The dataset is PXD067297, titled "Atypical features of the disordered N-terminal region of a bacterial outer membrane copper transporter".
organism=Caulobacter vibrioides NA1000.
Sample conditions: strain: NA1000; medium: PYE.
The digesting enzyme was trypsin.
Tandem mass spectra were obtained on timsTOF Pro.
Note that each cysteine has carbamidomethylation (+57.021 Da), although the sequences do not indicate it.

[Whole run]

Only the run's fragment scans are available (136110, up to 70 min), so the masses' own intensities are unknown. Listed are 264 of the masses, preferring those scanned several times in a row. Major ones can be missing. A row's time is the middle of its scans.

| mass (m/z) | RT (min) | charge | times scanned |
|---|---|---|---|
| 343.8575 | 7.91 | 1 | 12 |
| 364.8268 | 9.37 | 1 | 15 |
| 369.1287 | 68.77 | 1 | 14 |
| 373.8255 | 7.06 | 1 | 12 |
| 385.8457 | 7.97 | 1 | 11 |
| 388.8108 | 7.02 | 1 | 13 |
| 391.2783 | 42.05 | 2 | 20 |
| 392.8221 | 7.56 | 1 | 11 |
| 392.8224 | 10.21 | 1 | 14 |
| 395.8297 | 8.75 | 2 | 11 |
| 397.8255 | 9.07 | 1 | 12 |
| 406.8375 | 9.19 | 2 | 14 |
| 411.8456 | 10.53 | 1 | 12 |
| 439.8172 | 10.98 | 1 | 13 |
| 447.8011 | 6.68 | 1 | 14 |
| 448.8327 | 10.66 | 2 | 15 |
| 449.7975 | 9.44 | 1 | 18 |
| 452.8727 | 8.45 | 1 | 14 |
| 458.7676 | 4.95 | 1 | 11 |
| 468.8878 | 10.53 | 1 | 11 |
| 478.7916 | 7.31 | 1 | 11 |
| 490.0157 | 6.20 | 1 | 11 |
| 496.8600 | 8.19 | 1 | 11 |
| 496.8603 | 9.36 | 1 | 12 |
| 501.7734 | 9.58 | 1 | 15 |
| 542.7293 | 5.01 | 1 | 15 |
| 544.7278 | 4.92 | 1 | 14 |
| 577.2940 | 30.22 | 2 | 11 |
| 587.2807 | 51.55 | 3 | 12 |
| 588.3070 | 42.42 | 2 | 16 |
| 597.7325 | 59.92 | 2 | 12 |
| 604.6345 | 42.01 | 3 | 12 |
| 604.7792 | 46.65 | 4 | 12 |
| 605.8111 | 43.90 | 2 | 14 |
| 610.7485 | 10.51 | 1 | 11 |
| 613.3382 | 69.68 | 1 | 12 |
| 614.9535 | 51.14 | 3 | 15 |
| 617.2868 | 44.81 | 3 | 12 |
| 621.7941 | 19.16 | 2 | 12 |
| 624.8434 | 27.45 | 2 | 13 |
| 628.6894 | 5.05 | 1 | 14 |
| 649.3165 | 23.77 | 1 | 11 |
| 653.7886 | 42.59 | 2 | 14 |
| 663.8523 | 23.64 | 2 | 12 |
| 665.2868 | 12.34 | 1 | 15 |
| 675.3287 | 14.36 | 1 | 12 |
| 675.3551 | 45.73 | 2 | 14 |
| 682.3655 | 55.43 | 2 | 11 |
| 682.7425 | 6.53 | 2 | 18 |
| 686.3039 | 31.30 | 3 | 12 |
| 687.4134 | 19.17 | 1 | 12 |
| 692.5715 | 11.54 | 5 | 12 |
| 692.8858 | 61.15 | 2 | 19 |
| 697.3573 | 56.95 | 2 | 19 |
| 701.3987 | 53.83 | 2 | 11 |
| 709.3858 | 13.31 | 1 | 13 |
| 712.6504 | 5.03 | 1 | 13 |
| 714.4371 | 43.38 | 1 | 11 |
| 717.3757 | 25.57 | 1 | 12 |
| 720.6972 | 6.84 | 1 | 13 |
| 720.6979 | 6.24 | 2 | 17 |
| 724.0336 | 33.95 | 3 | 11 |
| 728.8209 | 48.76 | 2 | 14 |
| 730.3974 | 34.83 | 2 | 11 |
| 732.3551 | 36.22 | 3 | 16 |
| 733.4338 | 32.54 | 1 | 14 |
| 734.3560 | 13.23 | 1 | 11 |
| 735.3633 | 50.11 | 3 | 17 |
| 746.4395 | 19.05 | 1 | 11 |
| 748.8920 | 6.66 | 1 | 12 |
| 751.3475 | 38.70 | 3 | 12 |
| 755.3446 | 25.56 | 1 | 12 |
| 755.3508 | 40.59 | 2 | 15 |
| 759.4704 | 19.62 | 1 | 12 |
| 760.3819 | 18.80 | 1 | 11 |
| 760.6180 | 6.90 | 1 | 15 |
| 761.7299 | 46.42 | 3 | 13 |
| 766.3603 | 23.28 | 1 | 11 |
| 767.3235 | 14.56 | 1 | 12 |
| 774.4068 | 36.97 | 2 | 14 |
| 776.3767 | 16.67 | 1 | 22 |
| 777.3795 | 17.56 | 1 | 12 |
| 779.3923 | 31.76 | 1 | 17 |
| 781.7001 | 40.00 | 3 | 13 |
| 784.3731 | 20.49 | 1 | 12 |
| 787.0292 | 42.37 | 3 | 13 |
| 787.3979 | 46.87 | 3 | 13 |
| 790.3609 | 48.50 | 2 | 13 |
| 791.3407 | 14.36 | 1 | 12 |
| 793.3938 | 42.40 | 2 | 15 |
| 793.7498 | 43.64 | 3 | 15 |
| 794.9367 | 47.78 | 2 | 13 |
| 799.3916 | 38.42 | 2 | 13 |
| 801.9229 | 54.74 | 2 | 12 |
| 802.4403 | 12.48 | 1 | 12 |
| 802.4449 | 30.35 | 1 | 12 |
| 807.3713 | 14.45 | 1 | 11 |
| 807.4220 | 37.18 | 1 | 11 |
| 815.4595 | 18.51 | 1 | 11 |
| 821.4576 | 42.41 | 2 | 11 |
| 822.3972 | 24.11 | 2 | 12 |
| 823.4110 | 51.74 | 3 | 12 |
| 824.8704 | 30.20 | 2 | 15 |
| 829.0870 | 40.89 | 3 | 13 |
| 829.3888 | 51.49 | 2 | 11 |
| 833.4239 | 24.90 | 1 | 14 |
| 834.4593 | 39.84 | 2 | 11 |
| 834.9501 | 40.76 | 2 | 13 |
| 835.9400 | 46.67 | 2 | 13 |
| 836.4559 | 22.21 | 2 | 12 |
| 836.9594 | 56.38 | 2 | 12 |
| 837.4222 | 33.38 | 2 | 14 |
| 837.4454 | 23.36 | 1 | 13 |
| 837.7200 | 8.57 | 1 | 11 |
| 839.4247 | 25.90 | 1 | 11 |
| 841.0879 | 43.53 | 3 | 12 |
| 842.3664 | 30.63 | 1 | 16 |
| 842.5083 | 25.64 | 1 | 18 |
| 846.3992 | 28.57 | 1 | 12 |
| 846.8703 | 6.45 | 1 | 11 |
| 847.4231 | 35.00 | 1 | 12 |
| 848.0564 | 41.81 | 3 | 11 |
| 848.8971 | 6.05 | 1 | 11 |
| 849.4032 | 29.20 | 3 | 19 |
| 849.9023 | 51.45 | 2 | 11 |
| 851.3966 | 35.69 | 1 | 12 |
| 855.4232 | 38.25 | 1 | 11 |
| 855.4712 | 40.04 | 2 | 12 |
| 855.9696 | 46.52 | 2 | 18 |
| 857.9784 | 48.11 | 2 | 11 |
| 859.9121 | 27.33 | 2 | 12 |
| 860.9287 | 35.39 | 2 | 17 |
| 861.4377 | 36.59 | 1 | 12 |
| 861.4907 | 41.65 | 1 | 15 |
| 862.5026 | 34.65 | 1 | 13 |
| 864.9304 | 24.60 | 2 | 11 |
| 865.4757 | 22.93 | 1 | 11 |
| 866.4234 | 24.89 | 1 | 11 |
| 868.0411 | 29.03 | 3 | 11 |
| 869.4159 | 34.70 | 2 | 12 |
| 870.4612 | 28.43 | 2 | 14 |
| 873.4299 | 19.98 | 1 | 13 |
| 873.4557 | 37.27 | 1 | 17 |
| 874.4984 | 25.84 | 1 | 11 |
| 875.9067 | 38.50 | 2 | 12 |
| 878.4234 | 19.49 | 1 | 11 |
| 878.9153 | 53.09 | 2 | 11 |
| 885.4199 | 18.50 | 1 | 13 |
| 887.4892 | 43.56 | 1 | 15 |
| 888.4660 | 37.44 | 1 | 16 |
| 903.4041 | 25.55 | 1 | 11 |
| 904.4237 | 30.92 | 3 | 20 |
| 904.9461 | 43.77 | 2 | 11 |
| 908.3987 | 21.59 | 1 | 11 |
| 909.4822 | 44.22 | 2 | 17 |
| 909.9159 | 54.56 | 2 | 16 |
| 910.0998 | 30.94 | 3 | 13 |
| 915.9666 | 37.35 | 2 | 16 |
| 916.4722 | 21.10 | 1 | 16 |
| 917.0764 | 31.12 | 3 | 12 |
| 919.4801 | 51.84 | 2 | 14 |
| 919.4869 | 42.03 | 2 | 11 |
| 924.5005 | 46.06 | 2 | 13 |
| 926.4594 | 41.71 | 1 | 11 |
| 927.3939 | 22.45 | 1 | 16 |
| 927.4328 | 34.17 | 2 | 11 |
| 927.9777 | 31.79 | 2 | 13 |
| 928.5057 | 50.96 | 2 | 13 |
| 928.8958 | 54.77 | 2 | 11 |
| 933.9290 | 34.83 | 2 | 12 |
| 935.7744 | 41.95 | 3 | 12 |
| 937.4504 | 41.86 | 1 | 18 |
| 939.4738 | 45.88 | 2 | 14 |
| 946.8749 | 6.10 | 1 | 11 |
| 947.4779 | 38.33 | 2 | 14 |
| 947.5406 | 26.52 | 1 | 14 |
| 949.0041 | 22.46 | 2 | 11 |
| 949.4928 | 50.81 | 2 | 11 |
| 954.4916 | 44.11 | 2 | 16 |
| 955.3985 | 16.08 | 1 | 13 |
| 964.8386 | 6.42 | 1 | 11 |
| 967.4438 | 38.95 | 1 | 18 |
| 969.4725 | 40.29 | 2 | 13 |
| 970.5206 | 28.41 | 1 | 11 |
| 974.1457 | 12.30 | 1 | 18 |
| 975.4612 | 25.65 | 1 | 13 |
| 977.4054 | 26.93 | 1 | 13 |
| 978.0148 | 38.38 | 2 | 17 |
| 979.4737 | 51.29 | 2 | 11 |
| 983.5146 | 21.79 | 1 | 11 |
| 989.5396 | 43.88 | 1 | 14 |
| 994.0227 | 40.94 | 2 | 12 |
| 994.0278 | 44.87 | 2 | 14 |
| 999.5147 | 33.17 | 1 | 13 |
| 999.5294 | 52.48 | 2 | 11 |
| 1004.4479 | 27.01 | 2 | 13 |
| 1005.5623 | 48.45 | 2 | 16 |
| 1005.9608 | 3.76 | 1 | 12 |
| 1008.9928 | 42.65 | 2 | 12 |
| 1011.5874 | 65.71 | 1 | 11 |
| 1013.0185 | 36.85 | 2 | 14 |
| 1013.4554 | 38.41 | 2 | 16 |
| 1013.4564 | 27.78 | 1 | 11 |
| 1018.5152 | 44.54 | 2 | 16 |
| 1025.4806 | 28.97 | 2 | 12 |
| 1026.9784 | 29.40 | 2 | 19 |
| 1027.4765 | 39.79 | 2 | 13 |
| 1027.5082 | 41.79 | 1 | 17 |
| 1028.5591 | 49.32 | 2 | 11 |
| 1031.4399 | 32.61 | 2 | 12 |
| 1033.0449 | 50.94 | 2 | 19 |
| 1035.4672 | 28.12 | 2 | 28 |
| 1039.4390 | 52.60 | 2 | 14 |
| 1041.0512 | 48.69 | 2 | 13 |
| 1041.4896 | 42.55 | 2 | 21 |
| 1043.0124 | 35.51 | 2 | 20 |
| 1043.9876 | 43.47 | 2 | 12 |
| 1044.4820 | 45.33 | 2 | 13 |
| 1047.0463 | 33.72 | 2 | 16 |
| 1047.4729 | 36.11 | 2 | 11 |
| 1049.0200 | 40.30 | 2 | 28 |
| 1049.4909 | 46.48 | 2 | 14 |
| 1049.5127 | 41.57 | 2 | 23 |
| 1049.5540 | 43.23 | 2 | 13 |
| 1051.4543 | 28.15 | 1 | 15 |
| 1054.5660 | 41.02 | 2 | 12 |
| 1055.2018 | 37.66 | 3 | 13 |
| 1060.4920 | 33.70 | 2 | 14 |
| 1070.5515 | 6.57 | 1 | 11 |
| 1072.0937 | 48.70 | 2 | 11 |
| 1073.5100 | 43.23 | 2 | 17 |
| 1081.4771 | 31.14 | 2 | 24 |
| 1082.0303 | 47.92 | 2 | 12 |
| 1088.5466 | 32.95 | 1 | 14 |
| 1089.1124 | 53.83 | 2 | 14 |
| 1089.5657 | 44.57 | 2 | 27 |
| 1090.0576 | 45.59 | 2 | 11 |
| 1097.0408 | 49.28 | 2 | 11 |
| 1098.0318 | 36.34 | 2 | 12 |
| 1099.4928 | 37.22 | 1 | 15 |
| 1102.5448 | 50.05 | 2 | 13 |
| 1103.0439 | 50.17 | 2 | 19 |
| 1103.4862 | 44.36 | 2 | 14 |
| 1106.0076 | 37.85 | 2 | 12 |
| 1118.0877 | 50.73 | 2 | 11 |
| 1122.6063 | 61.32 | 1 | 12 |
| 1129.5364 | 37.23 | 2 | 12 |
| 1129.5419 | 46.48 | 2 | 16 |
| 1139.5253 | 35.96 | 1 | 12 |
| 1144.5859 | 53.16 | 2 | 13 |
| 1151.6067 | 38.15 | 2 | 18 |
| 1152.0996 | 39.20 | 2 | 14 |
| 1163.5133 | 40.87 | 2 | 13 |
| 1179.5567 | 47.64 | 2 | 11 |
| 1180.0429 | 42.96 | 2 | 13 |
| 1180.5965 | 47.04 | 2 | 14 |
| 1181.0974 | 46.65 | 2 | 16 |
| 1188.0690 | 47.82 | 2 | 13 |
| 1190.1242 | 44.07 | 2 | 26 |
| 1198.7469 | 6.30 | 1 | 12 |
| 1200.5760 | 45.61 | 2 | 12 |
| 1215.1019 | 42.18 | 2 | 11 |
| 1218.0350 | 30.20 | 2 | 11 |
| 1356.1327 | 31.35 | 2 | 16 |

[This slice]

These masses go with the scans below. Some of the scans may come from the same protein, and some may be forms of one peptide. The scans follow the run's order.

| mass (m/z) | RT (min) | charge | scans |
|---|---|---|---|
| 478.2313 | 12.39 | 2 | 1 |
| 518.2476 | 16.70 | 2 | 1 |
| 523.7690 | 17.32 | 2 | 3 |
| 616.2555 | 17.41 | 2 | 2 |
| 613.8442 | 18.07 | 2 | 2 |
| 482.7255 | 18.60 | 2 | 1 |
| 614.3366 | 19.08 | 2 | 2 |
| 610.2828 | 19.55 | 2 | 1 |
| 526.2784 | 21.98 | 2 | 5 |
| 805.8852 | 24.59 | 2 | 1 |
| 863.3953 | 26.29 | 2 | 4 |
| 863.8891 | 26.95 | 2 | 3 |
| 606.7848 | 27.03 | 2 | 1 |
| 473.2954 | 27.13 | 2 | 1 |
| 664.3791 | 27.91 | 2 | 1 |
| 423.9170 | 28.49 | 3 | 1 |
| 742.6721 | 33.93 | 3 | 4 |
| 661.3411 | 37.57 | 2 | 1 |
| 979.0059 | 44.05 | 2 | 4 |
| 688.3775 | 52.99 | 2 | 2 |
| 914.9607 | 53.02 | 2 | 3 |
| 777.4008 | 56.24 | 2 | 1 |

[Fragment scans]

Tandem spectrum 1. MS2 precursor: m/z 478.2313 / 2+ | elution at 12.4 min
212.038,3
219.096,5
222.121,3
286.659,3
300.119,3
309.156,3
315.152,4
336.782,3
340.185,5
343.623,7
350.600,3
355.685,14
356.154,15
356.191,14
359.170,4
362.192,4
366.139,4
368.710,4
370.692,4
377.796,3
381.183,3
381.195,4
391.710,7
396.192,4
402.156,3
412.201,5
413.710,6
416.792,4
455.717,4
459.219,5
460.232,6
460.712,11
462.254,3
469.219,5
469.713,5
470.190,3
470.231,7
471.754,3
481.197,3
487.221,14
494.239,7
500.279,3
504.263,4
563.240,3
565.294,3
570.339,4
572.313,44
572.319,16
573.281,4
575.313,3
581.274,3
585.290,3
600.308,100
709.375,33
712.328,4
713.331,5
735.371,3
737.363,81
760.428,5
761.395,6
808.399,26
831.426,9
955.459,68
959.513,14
Top hit: SRDQIHAE
Conf.: very high
Explained peaks: y2 (219.096), y3 (356.154), b3 (359.170), b7-NH3(2+) (396.192), p-H2O(2+) (469.219), p-NH3(2+) (469.713), b4-NH3 (470.190), b4 (487.221), a5 (572.313), b5 (600.308), y6 (712.328), b6 (737.363), b7 (808.399), p (955.459)

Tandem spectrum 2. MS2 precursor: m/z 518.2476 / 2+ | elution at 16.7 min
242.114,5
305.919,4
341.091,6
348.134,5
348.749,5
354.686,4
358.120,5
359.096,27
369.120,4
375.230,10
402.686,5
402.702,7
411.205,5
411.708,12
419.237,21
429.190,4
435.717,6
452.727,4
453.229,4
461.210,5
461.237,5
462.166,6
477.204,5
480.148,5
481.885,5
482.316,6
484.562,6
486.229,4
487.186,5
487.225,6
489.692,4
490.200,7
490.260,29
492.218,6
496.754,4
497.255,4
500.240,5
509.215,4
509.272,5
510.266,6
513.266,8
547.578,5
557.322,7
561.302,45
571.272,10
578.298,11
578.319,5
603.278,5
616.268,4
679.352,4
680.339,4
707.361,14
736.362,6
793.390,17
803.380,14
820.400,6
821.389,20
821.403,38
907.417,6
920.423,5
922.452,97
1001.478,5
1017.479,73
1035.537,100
Top hit: QSCVADTVR
Conf.: very high
Explained peaks: a3 (348.134), b3-H2O (358.120), b3-NH3 (359.096), y3 (375.230), y4 (490.260), y5 (561.302), y7-NH3 (803.380), y7 (820.400), y8 (907.417)

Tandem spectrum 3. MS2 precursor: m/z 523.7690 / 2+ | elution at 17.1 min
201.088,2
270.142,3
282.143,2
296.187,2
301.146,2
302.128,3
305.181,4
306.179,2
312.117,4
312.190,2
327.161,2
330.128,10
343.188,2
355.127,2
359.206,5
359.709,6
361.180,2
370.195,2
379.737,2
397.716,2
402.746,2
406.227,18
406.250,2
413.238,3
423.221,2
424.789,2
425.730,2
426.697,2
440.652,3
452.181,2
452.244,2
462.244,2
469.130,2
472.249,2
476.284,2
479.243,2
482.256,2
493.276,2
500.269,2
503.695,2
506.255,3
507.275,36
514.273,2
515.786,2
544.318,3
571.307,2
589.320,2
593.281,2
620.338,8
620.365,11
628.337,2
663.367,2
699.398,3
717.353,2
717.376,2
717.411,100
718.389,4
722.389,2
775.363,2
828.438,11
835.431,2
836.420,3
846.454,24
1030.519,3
Top hit: AEEPITTSAK
Conf.: very high
Explained peaks: b2 (201.088), y3 (305.181), b3-H2O (312.117), internal-PIT (312.190), b3 (330.128), y7(2+) (359.206), y4 (406.227), internal-PITT (413.238), y9-H2O(2+) (479.243), internal-PITTS (500.269), y5 (507.275), internal-PITTSA (571.307), y6 (620.365), y7-H2O (699.398), y7 (717.411), y8-H2O (828.438), y8 (846.454)

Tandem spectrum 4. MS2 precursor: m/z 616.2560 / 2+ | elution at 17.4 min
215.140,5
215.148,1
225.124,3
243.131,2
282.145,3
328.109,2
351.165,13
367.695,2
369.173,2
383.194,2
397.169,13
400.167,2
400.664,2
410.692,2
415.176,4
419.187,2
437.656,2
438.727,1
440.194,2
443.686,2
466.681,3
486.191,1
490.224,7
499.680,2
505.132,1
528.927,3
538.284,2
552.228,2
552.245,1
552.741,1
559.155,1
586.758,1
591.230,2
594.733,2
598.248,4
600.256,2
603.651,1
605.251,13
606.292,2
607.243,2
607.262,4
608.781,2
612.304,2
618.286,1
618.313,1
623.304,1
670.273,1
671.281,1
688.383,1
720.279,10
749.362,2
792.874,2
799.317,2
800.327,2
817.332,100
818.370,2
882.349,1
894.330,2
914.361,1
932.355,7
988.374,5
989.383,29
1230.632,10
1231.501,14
Top hit: ELGDPDDARDE
Conf.: very high
Explained peaks: a2 (215.140), b2-H2O (225.124), b2 (243.131), b3-H2O (282.145), internal-LGDP (383.194), b4-H2O (397.169), y7-H2O(2+) (400.167), b4 (415.176), y3 (419.187), y8(2+) (466.681), y9-H2O(2+) (486.191), y4 (490.224), y5 (605.251), p-H2O(2+) (607.243), internal-PDDARD (670.273), y6 (720.279), y7-H2O (799.317), y7 (817.332), y8 (932.355), y9 (989.383), p (1231.501)

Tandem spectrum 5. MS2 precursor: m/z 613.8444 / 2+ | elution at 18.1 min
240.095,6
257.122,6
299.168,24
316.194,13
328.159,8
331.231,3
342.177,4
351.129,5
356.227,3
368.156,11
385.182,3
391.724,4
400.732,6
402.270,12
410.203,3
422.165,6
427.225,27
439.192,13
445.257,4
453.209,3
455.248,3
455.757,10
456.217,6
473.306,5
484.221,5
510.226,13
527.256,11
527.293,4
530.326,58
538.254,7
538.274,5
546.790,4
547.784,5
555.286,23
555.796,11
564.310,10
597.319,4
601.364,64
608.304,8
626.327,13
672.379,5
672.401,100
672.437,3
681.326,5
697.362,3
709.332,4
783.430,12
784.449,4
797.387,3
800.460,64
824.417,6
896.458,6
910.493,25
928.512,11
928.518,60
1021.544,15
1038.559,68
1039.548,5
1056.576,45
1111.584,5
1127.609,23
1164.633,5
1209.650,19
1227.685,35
Top hit: VAQQQAAGAALAK
Conf.: very high
Explained peaks: internal-QQ (257.122), b3 (299.168), internal-AQQ (328.159), y3 (331.231), internal-QQQ (385.182), y9(2+) (400.732), y4 (402.270), b4-NH3 (410.203), b4 (427.225), internal-AQQQ (456.217), y5 (473.306), a5 (527.293), y6 (530.326), b5-NH3 (538.254), b5 (555.286), y12-NH3(2+) (555.796), y12(2+) (564.310), y7 (601.364), b6-H2O (608.304), b6 (626.327), y8 (672.401), b7 (697.362), y9-NH3 (783.430), y9 (800.460), b10 (896.458), y10 (928.518), y11-NH3 (1039.548), y11 (1056.576), y12 (1127.609)

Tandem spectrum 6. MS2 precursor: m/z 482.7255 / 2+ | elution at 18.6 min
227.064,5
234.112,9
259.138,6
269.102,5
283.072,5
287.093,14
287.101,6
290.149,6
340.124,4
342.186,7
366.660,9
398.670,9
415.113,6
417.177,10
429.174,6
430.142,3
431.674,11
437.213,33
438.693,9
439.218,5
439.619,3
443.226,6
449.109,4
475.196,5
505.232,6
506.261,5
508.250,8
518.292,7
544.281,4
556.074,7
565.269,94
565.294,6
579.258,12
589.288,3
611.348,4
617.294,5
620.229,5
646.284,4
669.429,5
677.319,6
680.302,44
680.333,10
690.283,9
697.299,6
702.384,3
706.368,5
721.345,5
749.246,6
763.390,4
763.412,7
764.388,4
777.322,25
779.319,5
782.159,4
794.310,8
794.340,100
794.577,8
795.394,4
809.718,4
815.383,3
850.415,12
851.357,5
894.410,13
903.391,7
Top hit: AVNDGAFDR
Conf.: very high
Explained peaks: y2 (290.149), y3 (437.213), y8-NH3(2+) (438.693), y4 (508.250), y5 (565.269), y6 (680.302), y7-NH3 (777.322), y7 (794.340)

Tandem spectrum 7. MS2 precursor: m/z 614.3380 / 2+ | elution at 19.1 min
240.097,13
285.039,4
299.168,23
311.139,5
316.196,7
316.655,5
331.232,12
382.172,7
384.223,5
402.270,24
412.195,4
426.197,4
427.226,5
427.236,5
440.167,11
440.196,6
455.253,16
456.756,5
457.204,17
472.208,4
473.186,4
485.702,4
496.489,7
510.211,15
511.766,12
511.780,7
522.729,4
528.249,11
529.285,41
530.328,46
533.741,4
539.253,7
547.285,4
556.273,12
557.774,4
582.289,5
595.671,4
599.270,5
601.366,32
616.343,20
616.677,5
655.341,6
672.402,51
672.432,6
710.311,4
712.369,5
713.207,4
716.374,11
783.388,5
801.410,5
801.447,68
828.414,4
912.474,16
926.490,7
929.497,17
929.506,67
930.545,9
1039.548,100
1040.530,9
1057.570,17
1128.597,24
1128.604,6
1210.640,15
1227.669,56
Compared with scan 5, the neutral mass is about 0.99 Da heavier. Shared peaks include that scan's b3, b4, y3, y4, y6, y7 and y8. Moved by the same mass: that scan's b5 to 556.273, y9 to 801.447, y10 to 929.506, y11 to 1057.570, y12 to 1128.604.
Top hit: VAQQQ(+0.98)AAGAALAK
Conf.: very high
Explained peaks: b3 (299.168), y3 (331.232), y4 (402.270), b4 (427.226), internal-AQQQ(+0.98) (457.204), y11(2+) (529.285), y6 (530.328), b5-NH3 (539.253), b5 (556.273), y7 (601.366), y8 (672.402), y9 (801.447), y10-NH3 (912.474), y10 (929.506), y11-NH3 (1040.530), y11 (1057.570), y12 (1128.604), p (1227.669)

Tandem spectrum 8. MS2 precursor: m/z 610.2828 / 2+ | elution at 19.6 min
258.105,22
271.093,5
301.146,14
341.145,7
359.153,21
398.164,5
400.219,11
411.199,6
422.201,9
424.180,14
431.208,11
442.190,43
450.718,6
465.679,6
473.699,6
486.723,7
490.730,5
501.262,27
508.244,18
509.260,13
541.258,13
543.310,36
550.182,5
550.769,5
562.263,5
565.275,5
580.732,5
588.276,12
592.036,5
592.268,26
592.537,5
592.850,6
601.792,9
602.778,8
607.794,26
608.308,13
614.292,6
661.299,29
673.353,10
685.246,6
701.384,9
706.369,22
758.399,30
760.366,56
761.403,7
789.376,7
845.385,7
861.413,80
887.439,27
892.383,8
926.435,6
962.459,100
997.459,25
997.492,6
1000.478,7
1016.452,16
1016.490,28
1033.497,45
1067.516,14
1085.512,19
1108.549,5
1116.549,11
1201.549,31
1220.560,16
Top hit: DAATTVCTVN(-17.03)GK
Conf.: moderate
Explained peaks: b3 (258.105), y3 (301.146), b4-H2O (341.145), b4 (359.153), y4 (400.219), y8-H2O(2+) (422.201), y8(2+) (431.208), b5-H2O (442.190), y5 (501.262), y10-H2O(2+) (508.244), b6-H2O (541.258), y6 (661.299), y7 (760.366), y8 (861.413), y9 (962.459), b10 (1016.452), y10-NH3 (1016.490), y10 (1033.497)

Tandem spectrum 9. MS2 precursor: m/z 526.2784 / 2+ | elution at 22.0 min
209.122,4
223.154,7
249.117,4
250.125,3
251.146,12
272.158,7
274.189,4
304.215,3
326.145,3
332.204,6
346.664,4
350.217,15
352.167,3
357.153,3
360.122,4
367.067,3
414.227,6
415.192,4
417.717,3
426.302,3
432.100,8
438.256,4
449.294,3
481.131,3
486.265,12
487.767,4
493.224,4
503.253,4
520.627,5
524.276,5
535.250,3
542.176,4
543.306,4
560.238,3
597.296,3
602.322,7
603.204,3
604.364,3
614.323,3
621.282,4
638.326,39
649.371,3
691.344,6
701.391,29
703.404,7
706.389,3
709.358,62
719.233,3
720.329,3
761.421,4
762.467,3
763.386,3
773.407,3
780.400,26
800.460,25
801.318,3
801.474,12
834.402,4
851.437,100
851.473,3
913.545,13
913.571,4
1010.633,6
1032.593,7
Top hit: SIAAANSYVR
Conf.: very high
Explained peaks: b3 (272.158), y2 (274.189), b5 (414.227), y8-NH3(2+) (417.717), y4 (524.276), b7-H2O (597.296), y5 (638.326), y6-H2O (691.344), y6 (709.358), y7-NH3 (763.386), y7 (780.400), y8-NH3 (834.402), y8 (851.437)

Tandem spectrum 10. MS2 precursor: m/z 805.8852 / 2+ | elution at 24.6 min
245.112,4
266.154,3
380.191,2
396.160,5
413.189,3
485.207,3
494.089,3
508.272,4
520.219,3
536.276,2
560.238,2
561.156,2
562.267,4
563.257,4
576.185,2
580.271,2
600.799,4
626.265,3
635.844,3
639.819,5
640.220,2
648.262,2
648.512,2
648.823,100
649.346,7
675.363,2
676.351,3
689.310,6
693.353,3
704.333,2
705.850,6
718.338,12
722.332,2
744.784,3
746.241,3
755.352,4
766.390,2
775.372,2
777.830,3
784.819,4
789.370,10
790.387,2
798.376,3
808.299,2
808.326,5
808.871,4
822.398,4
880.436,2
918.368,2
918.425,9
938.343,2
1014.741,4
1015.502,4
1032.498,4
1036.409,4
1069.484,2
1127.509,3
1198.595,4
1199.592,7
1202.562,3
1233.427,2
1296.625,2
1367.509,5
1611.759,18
Top hit: EANPPALQ(+0.98)APTETDR
Conf.: very high
Explained peaks: internal-ANPP (380.191), internal-PPALQ(+0.98) (508.272), b6-H2O (562.267), b6-NH3 (563.257), b6 (580.271), y12-H2O(2+) (639.819), y12(2+) (648.823), b7 (693.353), y13(2+) (705.850), y6 (718.338), y7 (789.370), b8 (822.398), y8 (918.425), y11 (1199.592), b12-H2O (1202.562), y12 (1296.625)

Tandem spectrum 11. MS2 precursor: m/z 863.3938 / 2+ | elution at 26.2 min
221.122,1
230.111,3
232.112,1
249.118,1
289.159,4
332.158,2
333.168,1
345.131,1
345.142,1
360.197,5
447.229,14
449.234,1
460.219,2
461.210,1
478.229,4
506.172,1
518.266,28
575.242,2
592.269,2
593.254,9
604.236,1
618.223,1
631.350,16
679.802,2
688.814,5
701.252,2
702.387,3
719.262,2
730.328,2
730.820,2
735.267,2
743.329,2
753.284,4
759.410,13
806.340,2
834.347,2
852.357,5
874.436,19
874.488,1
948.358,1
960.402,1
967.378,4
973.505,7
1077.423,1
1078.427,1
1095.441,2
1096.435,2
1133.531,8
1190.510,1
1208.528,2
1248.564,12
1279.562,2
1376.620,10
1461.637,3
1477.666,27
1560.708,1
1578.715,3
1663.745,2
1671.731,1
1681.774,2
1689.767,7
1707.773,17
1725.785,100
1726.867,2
Top hit: FTTQDCVDGAIASANR
Conf.: very high
Explained peaks: internal-TQ (230.111), y2 (289.159), b3-H2O (332.158), internal-TQD (345.142), y3 (360.197), y4 (447.229), b4-H2O (460.219), b4 (478.229), y5 (518.266), b5-H2O (575.242), b5 (593.254), y6 (631.350), y13-H2O(2+) (679.802), y13(2+) (688.814), y7 (702.387), y14-H2O(2+) (730.328), y14-NH3(2+) (730.820), b6-H2O (735.267), b6 (753.284), y8 (759.410), b7-H2O (834.347), b7 (852.357), y9 (874.436), b8 (967.378), y10 (973.505), b10-H2O (1077.423), b10-H2O 13C (1078.427), b10 (1095.441), b10 13C (1096.435), y11 (1133.531), b11-H2O (1190.510), b11 (1208.528), y12 (1248.564), b12 (1279.562), y13 (1376.620), y14 (1477.666), y15-H2O (1560.708), y15 (1578.715), p (1725.785)

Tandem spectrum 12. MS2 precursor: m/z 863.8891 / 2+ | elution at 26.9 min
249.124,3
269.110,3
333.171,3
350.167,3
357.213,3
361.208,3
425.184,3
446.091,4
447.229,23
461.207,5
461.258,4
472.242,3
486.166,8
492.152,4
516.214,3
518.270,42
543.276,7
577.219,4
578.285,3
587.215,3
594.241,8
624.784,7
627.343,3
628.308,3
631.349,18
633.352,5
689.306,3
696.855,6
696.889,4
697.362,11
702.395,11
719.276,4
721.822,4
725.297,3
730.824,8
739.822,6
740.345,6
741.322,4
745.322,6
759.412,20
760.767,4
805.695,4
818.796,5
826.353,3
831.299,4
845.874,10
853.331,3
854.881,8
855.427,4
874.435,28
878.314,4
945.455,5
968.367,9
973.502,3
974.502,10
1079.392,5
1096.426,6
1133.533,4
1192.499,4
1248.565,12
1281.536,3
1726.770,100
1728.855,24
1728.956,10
Relative to scan 11, this peptide measures about 0.99 Da heavier. Recurring here: scan 11's y5, y6, y7, y8, y9, y10, y11 and y12. Moved by the same mass, divided by the ion's charge: that scan's b5 to 594.241, b7 to 853.331, b8 to 968.367, b10 to 1096.426, y13(2+) to 689.306.
Top hit: FTTQ(+0.98)DCVDGAIASANR
Conf.: very high
Explained peaks: b2 (249.124), b3 (350.167), y4 (447.229), b4-H2O (461.207), y5 (518.270), b5-NH3 (577.219), b5 (594.241), y12(2+) (624.784), y6 (631.349), y13(2+) (689.306), y7 (702.395), y14-H2O(2+) (730.824), y14(2+) (739.822), y8 (759.412), b7 (853.331), p-H2O(2+) (854.881), y9 (874.435), b8 (968.367), y10 (973.502), b10-NH3 (1079.392), b10 (1096.426), y11 (1133.533), b11-NH3 (1192.499), y12 (1248.565), p (1726.770)

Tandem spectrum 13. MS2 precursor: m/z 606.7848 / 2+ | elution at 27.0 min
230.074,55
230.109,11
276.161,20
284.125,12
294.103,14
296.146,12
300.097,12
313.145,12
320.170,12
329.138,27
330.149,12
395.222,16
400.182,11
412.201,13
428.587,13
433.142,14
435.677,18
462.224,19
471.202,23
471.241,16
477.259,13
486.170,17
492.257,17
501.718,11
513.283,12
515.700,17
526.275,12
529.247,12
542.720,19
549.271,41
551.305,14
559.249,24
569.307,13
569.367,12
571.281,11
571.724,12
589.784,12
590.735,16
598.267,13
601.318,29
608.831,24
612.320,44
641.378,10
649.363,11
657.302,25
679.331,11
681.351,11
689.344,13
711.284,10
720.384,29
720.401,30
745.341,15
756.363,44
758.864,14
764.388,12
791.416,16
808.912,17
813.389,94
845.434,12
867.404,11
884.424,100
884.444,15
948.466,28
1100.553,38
Top hit: DNVAGVQFHPE
Conf.: very high
Explained peaks: b2 (230.074), b4 (400.182), y9(2+) (492.257), y4 (529.247), y10(2+) (549.271), p-NH3(2+) (598.267), y5 (657.302), y6 (756.363), y7 (813.389), y8-NH3 (867.404), y8 (884.424)

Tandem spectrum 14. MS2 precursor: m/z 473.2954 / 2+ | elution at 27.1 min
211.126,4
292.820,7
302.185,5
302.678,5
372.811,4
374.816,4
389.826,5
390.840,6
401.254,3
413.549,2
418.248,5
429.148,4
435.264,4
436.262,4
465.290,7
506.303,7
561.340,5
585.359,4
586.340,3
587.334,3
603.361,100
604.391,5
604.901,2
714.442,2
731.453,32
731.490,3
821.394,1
Top hit: TLKPALFR
Conf.: very high
Explained peaks: y5(2+) (302.185), y3-NH3 (418.248), y3 (435.264), y4 (506.303), y5-NH3 (586.340), y5 (603.361), y6-NH3 (714.442), y6 (731.453)

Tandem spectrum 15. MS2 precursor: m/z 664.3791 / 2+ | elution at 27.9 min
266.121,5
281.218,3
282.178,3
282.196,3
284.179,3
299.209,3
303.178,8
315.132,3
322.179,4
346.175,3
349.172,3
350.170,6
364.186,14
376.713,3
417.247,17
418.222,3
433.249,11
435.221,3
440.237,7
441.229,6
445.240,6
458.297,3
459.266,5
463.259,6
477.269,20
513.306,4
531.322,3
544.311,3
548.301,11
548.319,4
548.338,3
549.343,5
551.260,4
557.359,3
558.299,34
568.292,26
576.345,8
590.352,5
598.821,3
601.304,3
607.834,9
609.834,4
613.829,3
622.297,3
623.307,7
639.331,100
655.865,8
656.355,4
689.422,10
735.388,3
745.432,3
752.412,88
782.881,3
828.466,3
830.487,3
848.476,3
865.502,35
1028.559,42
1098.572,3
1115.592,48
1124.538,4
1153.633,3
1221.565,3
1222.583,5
Top hit: LVSYLLAQHQR
Conf.: very high
Explained peaks: b3-H2O (282.178), y2 (303.178), internal-SYL-H2O (346.175), internal-VSY (350.170), internal-SYL (364.186), y6(2+) (376.713), y7(2+) (433.249), y3 (440.237), b4-H2O (445.240), b4 (463.259), internal-SYLL (477.269), y4-NH3 (551.260), y9(2+) (558.299), y4 (568.292), b5 (576.345), y10-H2O(2+) (598.821), y10(2+) (607.834), y5-NH3 (622.297), y5 (639.331), p-NH3(2+) (655.865), b6 (689.422), y6-NH3 (735.388), y6 (752.412), y7-NH3 (848.476), y7 (865.502), y8 (1028.559), y9-NH3 (1098.572), y9 (1115.592), b10 (1153.633)

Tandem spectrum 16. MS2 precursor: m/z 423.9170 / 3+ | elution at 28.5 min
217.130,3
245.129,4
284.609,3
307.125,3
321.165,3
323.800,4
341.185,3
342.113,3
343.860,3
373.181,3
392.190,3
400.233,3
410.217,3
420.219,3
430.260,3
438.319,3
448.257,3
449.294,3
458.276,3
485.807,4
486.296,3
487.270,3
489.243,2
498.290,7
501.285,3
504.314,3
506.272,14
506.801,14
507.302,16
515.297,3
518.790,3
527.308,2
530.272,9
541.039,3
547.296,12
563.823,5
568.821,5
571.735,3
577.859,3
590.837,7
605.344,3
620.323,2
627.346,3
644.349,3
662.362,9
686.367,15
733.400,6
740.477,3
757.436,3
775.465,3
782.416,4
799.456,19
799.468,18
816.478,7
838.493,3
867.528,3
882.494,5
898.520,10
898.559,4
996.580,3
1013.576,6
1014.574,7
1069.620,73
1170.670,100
Top hit: VTGPVLRPFQR
Conf.: very high
Explained peaks: internal-PF (245.129), y6-NH3(2+) (400.233), y7(2+) (458.276), y8-NH3(2+) (498.290), y8(2+) (506.801), y8(2+) 13C (507.302), y4-NH3 (530.272), y4 (547.296), y5-NH3 (686.367), y6-NH3 (799.456), y6 (816.478), y7-NH3 (898.520), y9 (1069.620), y10 (1170.670)

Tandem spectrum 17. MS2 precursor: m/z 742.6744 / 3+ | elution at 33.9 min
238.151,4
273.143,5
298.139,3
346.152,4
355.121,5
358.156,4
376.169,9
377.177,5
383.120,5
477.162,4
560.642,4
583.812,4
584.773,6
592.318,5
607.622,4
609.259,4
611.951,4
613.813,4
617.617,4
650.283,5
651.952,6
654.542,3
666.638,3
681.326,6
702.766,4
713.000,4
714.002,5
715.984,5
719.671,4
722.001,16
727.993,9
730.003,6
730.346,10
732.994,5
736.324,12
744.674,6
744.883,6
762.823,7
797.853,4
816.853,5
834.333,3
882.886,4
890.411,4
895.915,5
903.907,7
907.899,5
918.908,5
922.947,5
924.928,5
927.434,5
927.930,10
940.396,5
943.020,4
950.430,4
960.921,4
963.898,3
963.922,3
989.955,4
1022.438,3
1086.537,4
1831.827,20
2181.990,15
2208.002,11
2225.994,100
Top hit: none found

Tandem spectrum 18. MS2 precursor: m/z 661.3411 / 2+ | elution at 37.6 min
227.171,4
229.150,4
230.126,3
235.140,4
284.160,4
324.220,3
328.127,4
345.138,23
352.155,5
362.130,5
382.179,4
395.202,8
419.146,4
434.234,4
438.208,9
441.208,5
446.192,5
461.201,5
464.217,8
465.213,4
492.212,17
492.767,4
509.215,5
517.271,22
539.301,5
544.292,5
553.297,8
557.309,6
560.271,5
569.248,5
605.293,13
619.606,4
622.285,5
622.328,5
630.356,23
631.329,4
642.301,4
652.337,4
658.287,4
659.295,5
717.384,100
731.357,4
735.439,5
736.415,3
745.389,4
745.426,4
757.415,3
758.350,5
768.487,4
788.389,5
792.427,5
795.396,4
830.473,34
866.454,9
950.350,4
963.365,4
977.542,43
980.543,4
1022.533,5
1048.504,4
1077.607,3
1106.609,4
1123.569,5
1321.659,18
Top hit: TDQFLSLQDVR
Conf.: very high
Explained peaks: b3 (345.138), a4 (464.217), b4 (492.212), y4 (517.271), y9-H2O(2+) (544.292), y9(2+) (553.297), b5 (605.293), y5 (630.356), p-H2O(2+) (652.337), y6 (717.384), b7-NH3 (788.389), y7 (830.473), y8 (977.542), b9 (1048.504)

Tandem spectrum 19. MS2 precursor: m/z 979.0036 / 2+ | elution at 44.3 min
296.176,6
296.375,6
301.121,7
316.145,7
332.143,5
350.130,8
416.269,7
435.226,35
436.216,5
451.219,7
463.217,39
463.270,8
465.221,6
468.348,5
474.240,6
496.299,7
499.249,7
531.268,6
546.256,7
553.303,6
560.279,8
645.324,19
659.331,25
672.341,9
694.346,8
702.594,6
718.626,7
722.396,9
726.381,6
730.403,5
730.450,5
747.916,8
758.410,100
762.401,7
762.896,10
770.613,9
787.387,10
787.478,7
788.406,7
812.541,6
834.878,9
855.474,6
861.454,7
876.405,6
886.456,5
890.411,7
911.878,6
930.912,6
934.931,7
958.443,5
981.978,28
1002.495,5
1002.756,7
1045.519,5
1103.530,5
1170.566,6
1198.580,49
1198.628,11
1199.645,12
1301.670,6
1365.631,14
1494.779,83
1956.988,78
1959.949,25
Top hit: FSDIPVVPTDVPTDGQIR picked at isotope +1
Conf.: very low
Other candidates: FSDIPVVPTDVPTDGQ(+0.98)IR (very low)
Explained peaks for the first candidate: b3 (350.130), y3 (416.269), a4 (435.226), b4 (463.217), b5 (560.279), b6 (659.331), y6-NH3 (672.341), b7 (758.410), b8 (855.474), y16(2+) (861.454), y11 (1198.628)

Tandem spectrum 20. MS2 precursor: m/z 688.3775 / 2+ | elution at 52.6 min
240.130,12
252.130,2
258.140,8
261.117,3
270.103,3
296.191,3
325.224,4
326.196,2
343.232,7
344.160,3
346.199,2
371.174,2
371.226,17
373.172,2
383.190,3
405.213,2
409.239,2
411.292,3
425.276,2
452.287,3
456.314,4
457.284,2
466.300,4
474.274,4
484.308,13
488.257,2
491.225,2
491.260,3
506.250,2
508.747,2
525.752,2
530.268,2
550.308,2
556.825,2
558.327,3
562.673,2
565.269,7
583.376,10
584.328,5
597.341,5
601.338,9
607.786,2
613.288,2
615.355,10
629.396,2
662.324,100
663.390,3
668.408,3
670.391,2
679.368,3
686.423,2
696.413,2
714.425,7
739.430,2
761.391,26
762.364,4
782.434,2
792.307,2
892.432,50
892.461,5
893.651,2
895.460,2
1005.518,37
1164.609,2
Top hit: GSLILMVPGDAFR
Conf.: very high
Explained peaks: b3-H2O (240.130), b3 (258.140), a4 (343.232), b4 (371.226), a5 (456.314), internal-ILMV (457.284), b5-H2O (466.300), b5 (484.308), y4-NH3 (491.225), y5 (565.269), b6-H2O (597.341), b6 (615.355), y6 (662.324), p-H2O(2+) (679.368), a7 (686.423), b7-H2O (696.413), b7 (714.425), y7 (761.391), y8 (892.432), y9 (1005.518)

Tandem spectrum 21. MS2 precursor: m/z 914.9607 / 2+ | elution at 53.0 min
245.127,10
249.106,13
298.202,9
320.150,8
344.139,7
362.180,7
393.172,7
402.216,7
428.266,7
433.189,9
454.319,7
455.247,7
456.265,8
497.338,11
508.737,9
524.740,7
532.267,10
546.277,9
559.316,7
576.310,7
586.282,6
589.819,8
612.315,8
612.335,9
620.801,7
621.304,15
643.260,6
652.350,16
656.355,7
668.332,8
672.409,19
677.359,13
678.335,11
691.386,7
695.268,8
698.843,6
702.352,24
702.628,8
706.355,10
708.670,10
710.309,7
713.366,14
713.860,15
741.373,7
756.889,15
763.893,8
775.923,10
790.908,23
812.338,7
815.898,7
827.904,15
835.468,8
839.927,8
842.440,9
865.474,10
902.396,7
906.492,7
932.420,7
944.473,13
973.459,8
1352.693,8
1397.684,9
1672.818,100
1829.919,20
Top hit: GVPFMGICVGHQLLATE
Conf.: very low
Explained peaks: y2 (249.106), y3 (320.150), internal-PFMG (433.189), b5 (532.267), internal-PFMGI (546.277), y11-NH3(2+) (612.315), y6-H2O (656.355), b13(2+) (698.843), b7 (702.352), b15(2+) (790.908), y15-H2O(2+) (827.904), y15 (1672.818)

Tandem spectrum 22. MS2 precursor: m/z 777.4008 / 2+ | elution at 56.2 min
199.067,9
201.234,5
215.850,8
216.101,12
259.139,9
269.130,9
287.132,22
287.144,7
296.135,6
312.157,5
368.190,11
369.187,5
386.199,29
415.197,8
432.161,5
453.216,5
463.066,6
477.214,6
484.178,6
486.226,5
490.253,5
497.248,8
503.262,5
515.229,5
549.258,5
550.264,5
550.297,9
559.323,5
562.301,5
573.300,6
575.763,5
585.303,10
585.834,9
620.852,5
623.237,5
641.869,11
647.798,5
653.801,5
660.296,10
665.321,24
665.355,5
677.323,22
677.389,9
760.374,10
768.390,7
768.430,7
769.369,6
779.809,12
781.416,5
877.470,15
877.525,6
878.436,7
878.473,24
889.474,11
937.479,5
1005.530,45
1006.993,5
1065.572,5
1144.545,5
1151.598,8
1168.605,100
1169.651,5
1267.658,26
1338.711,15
Top hit: NTAVYQVLDFLDR
Conf.: very high
Explained peaks: b2-NH3 (199.067), b2 (216.101), a3 (259.139), b3 (287.132), b4-H2O (368.190), b4 (386.199), y8(2+) (503.262), b5 (549.258), y4 (550.297), b6-NH3 (660.296), y5 (665.321), b6 (677.323), p-H2O(2+) (768.390), y7 (877.470), b8 (889.474), y8 (1005.530), y9 (1168.605), y10 (1267.658), y11 (1338.711)

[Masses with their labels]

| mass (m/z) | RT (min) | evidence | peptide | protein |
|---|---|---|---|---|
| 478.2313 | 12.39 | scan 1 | SRDQIHAE | UrcA family protein (A0A0H3IA78) |
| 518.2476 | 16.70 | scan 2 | QSCVADTVR | UrcA family protein (A0A0H3IA78) |
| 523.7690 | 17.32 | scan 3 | AEEPITTSAK | lon |
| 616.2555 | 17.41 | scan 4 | ELGDPDDARDE | lon |
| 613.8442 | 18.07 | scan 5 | VAQQQAAGAALAK | Lipoprotein (A0A0H3C6J5) |
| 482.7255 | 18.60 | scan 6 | AVNDGAFDR | ftrB |
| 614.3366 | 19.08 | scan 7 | VAQQQ(+0.98)AAGAALAK | Lipoprotein (A0A0H3C6J5) |
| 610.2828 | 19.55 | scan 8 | DAATTVCTVN(-17.03)GK (uncertain) | UrcA family protein (A0A0H3IA78), if the peptide is right |
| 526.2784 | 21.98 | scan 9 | SIAAANSYVR | lon |
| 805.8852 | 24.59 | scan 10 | EANPPALQ(+0.98)APTETDR | Lipoprotein (A0A0H3C6J5) |
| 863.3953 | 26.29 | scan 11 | FTTQDCVDGAIASANR | UrcA family protein (A0A0H3IA78) |
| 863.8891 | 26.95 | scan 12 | FTTQ(+0.98)DCVDGAIASANR | UrcA family protein (A0A0H3IA78) |
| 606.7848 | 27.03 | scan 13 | DNVAGVQFHPE | hisH |
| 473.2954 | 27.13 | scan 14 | TLKPALFR | moaA |
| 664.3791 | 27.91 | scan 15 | LVSYLLAQHQR | ftrB |
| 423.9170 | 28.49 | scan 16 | VTGPVLRPFQR | YGGT family membrane protein (A0A0H3CCC2) |
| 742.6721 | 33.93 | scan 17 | unassigned | - |
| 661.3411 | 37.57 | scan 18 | TDQFLSLQDVR | moaA |
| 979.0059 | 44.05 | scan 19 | FSDIPVVPTDVPTDGQIR picked at isotope +1 (only a guess) | Lipoprotein (A0A0H3C6J5), if the peptide is right |
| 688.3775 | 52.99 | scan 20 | GSLILMVPGDAFR | ftrB |
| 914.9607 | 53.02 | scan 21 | GVPFMGICVGHQLLATE (only a guess) | hisH, if the peptide is right |
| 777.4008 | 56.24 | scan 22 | NTAVYQVLDFLDR | YGGT family membrane protein (A0A0H3CCC2) |

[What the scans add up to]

- Scans 1, 2, 11 and 12: 3 peptides of UrcA family protein (CCNA_03896, A0A0H3IA78). These scans cover residues 59-74, 105-112 and 133-141 of its 155 residues. Scan 8 may belong here too.
- Scans 3, 4 and 9: 3 peptides of Lon protease (lon, B8GX12). These scans cover residues 236-246, 632-641 and 778-787 of its 799 residues.
- Scans 5, 7 and 10: 2 peptides of Lipoprotein (CCNA_01445, A0A0H3C6J5). These scans cover residues 76-88 and 110-124 of its 146 residues. Scan 19 may belong here too.
- Scans 6, 15 and 20: 3 peptides of CRP-family transcription regulator FtrB (ftrB, A0A0H3C866). These scans cover residues 19-27, 103-115 and 155-165 of its 255 residues.
- Scans 14 and 18: 2 peptides of GTP 3',8-cyclase (moaA, Q9AC48). These scans cover residues 145-152 and 222-232 of its 349 residues.
- Scans 16 and 22: 2 peptides of YGGT family membrane protein (CCNA_03736, A0A0H3CCC2). These scans cover residues 42-65 of its 104 residues.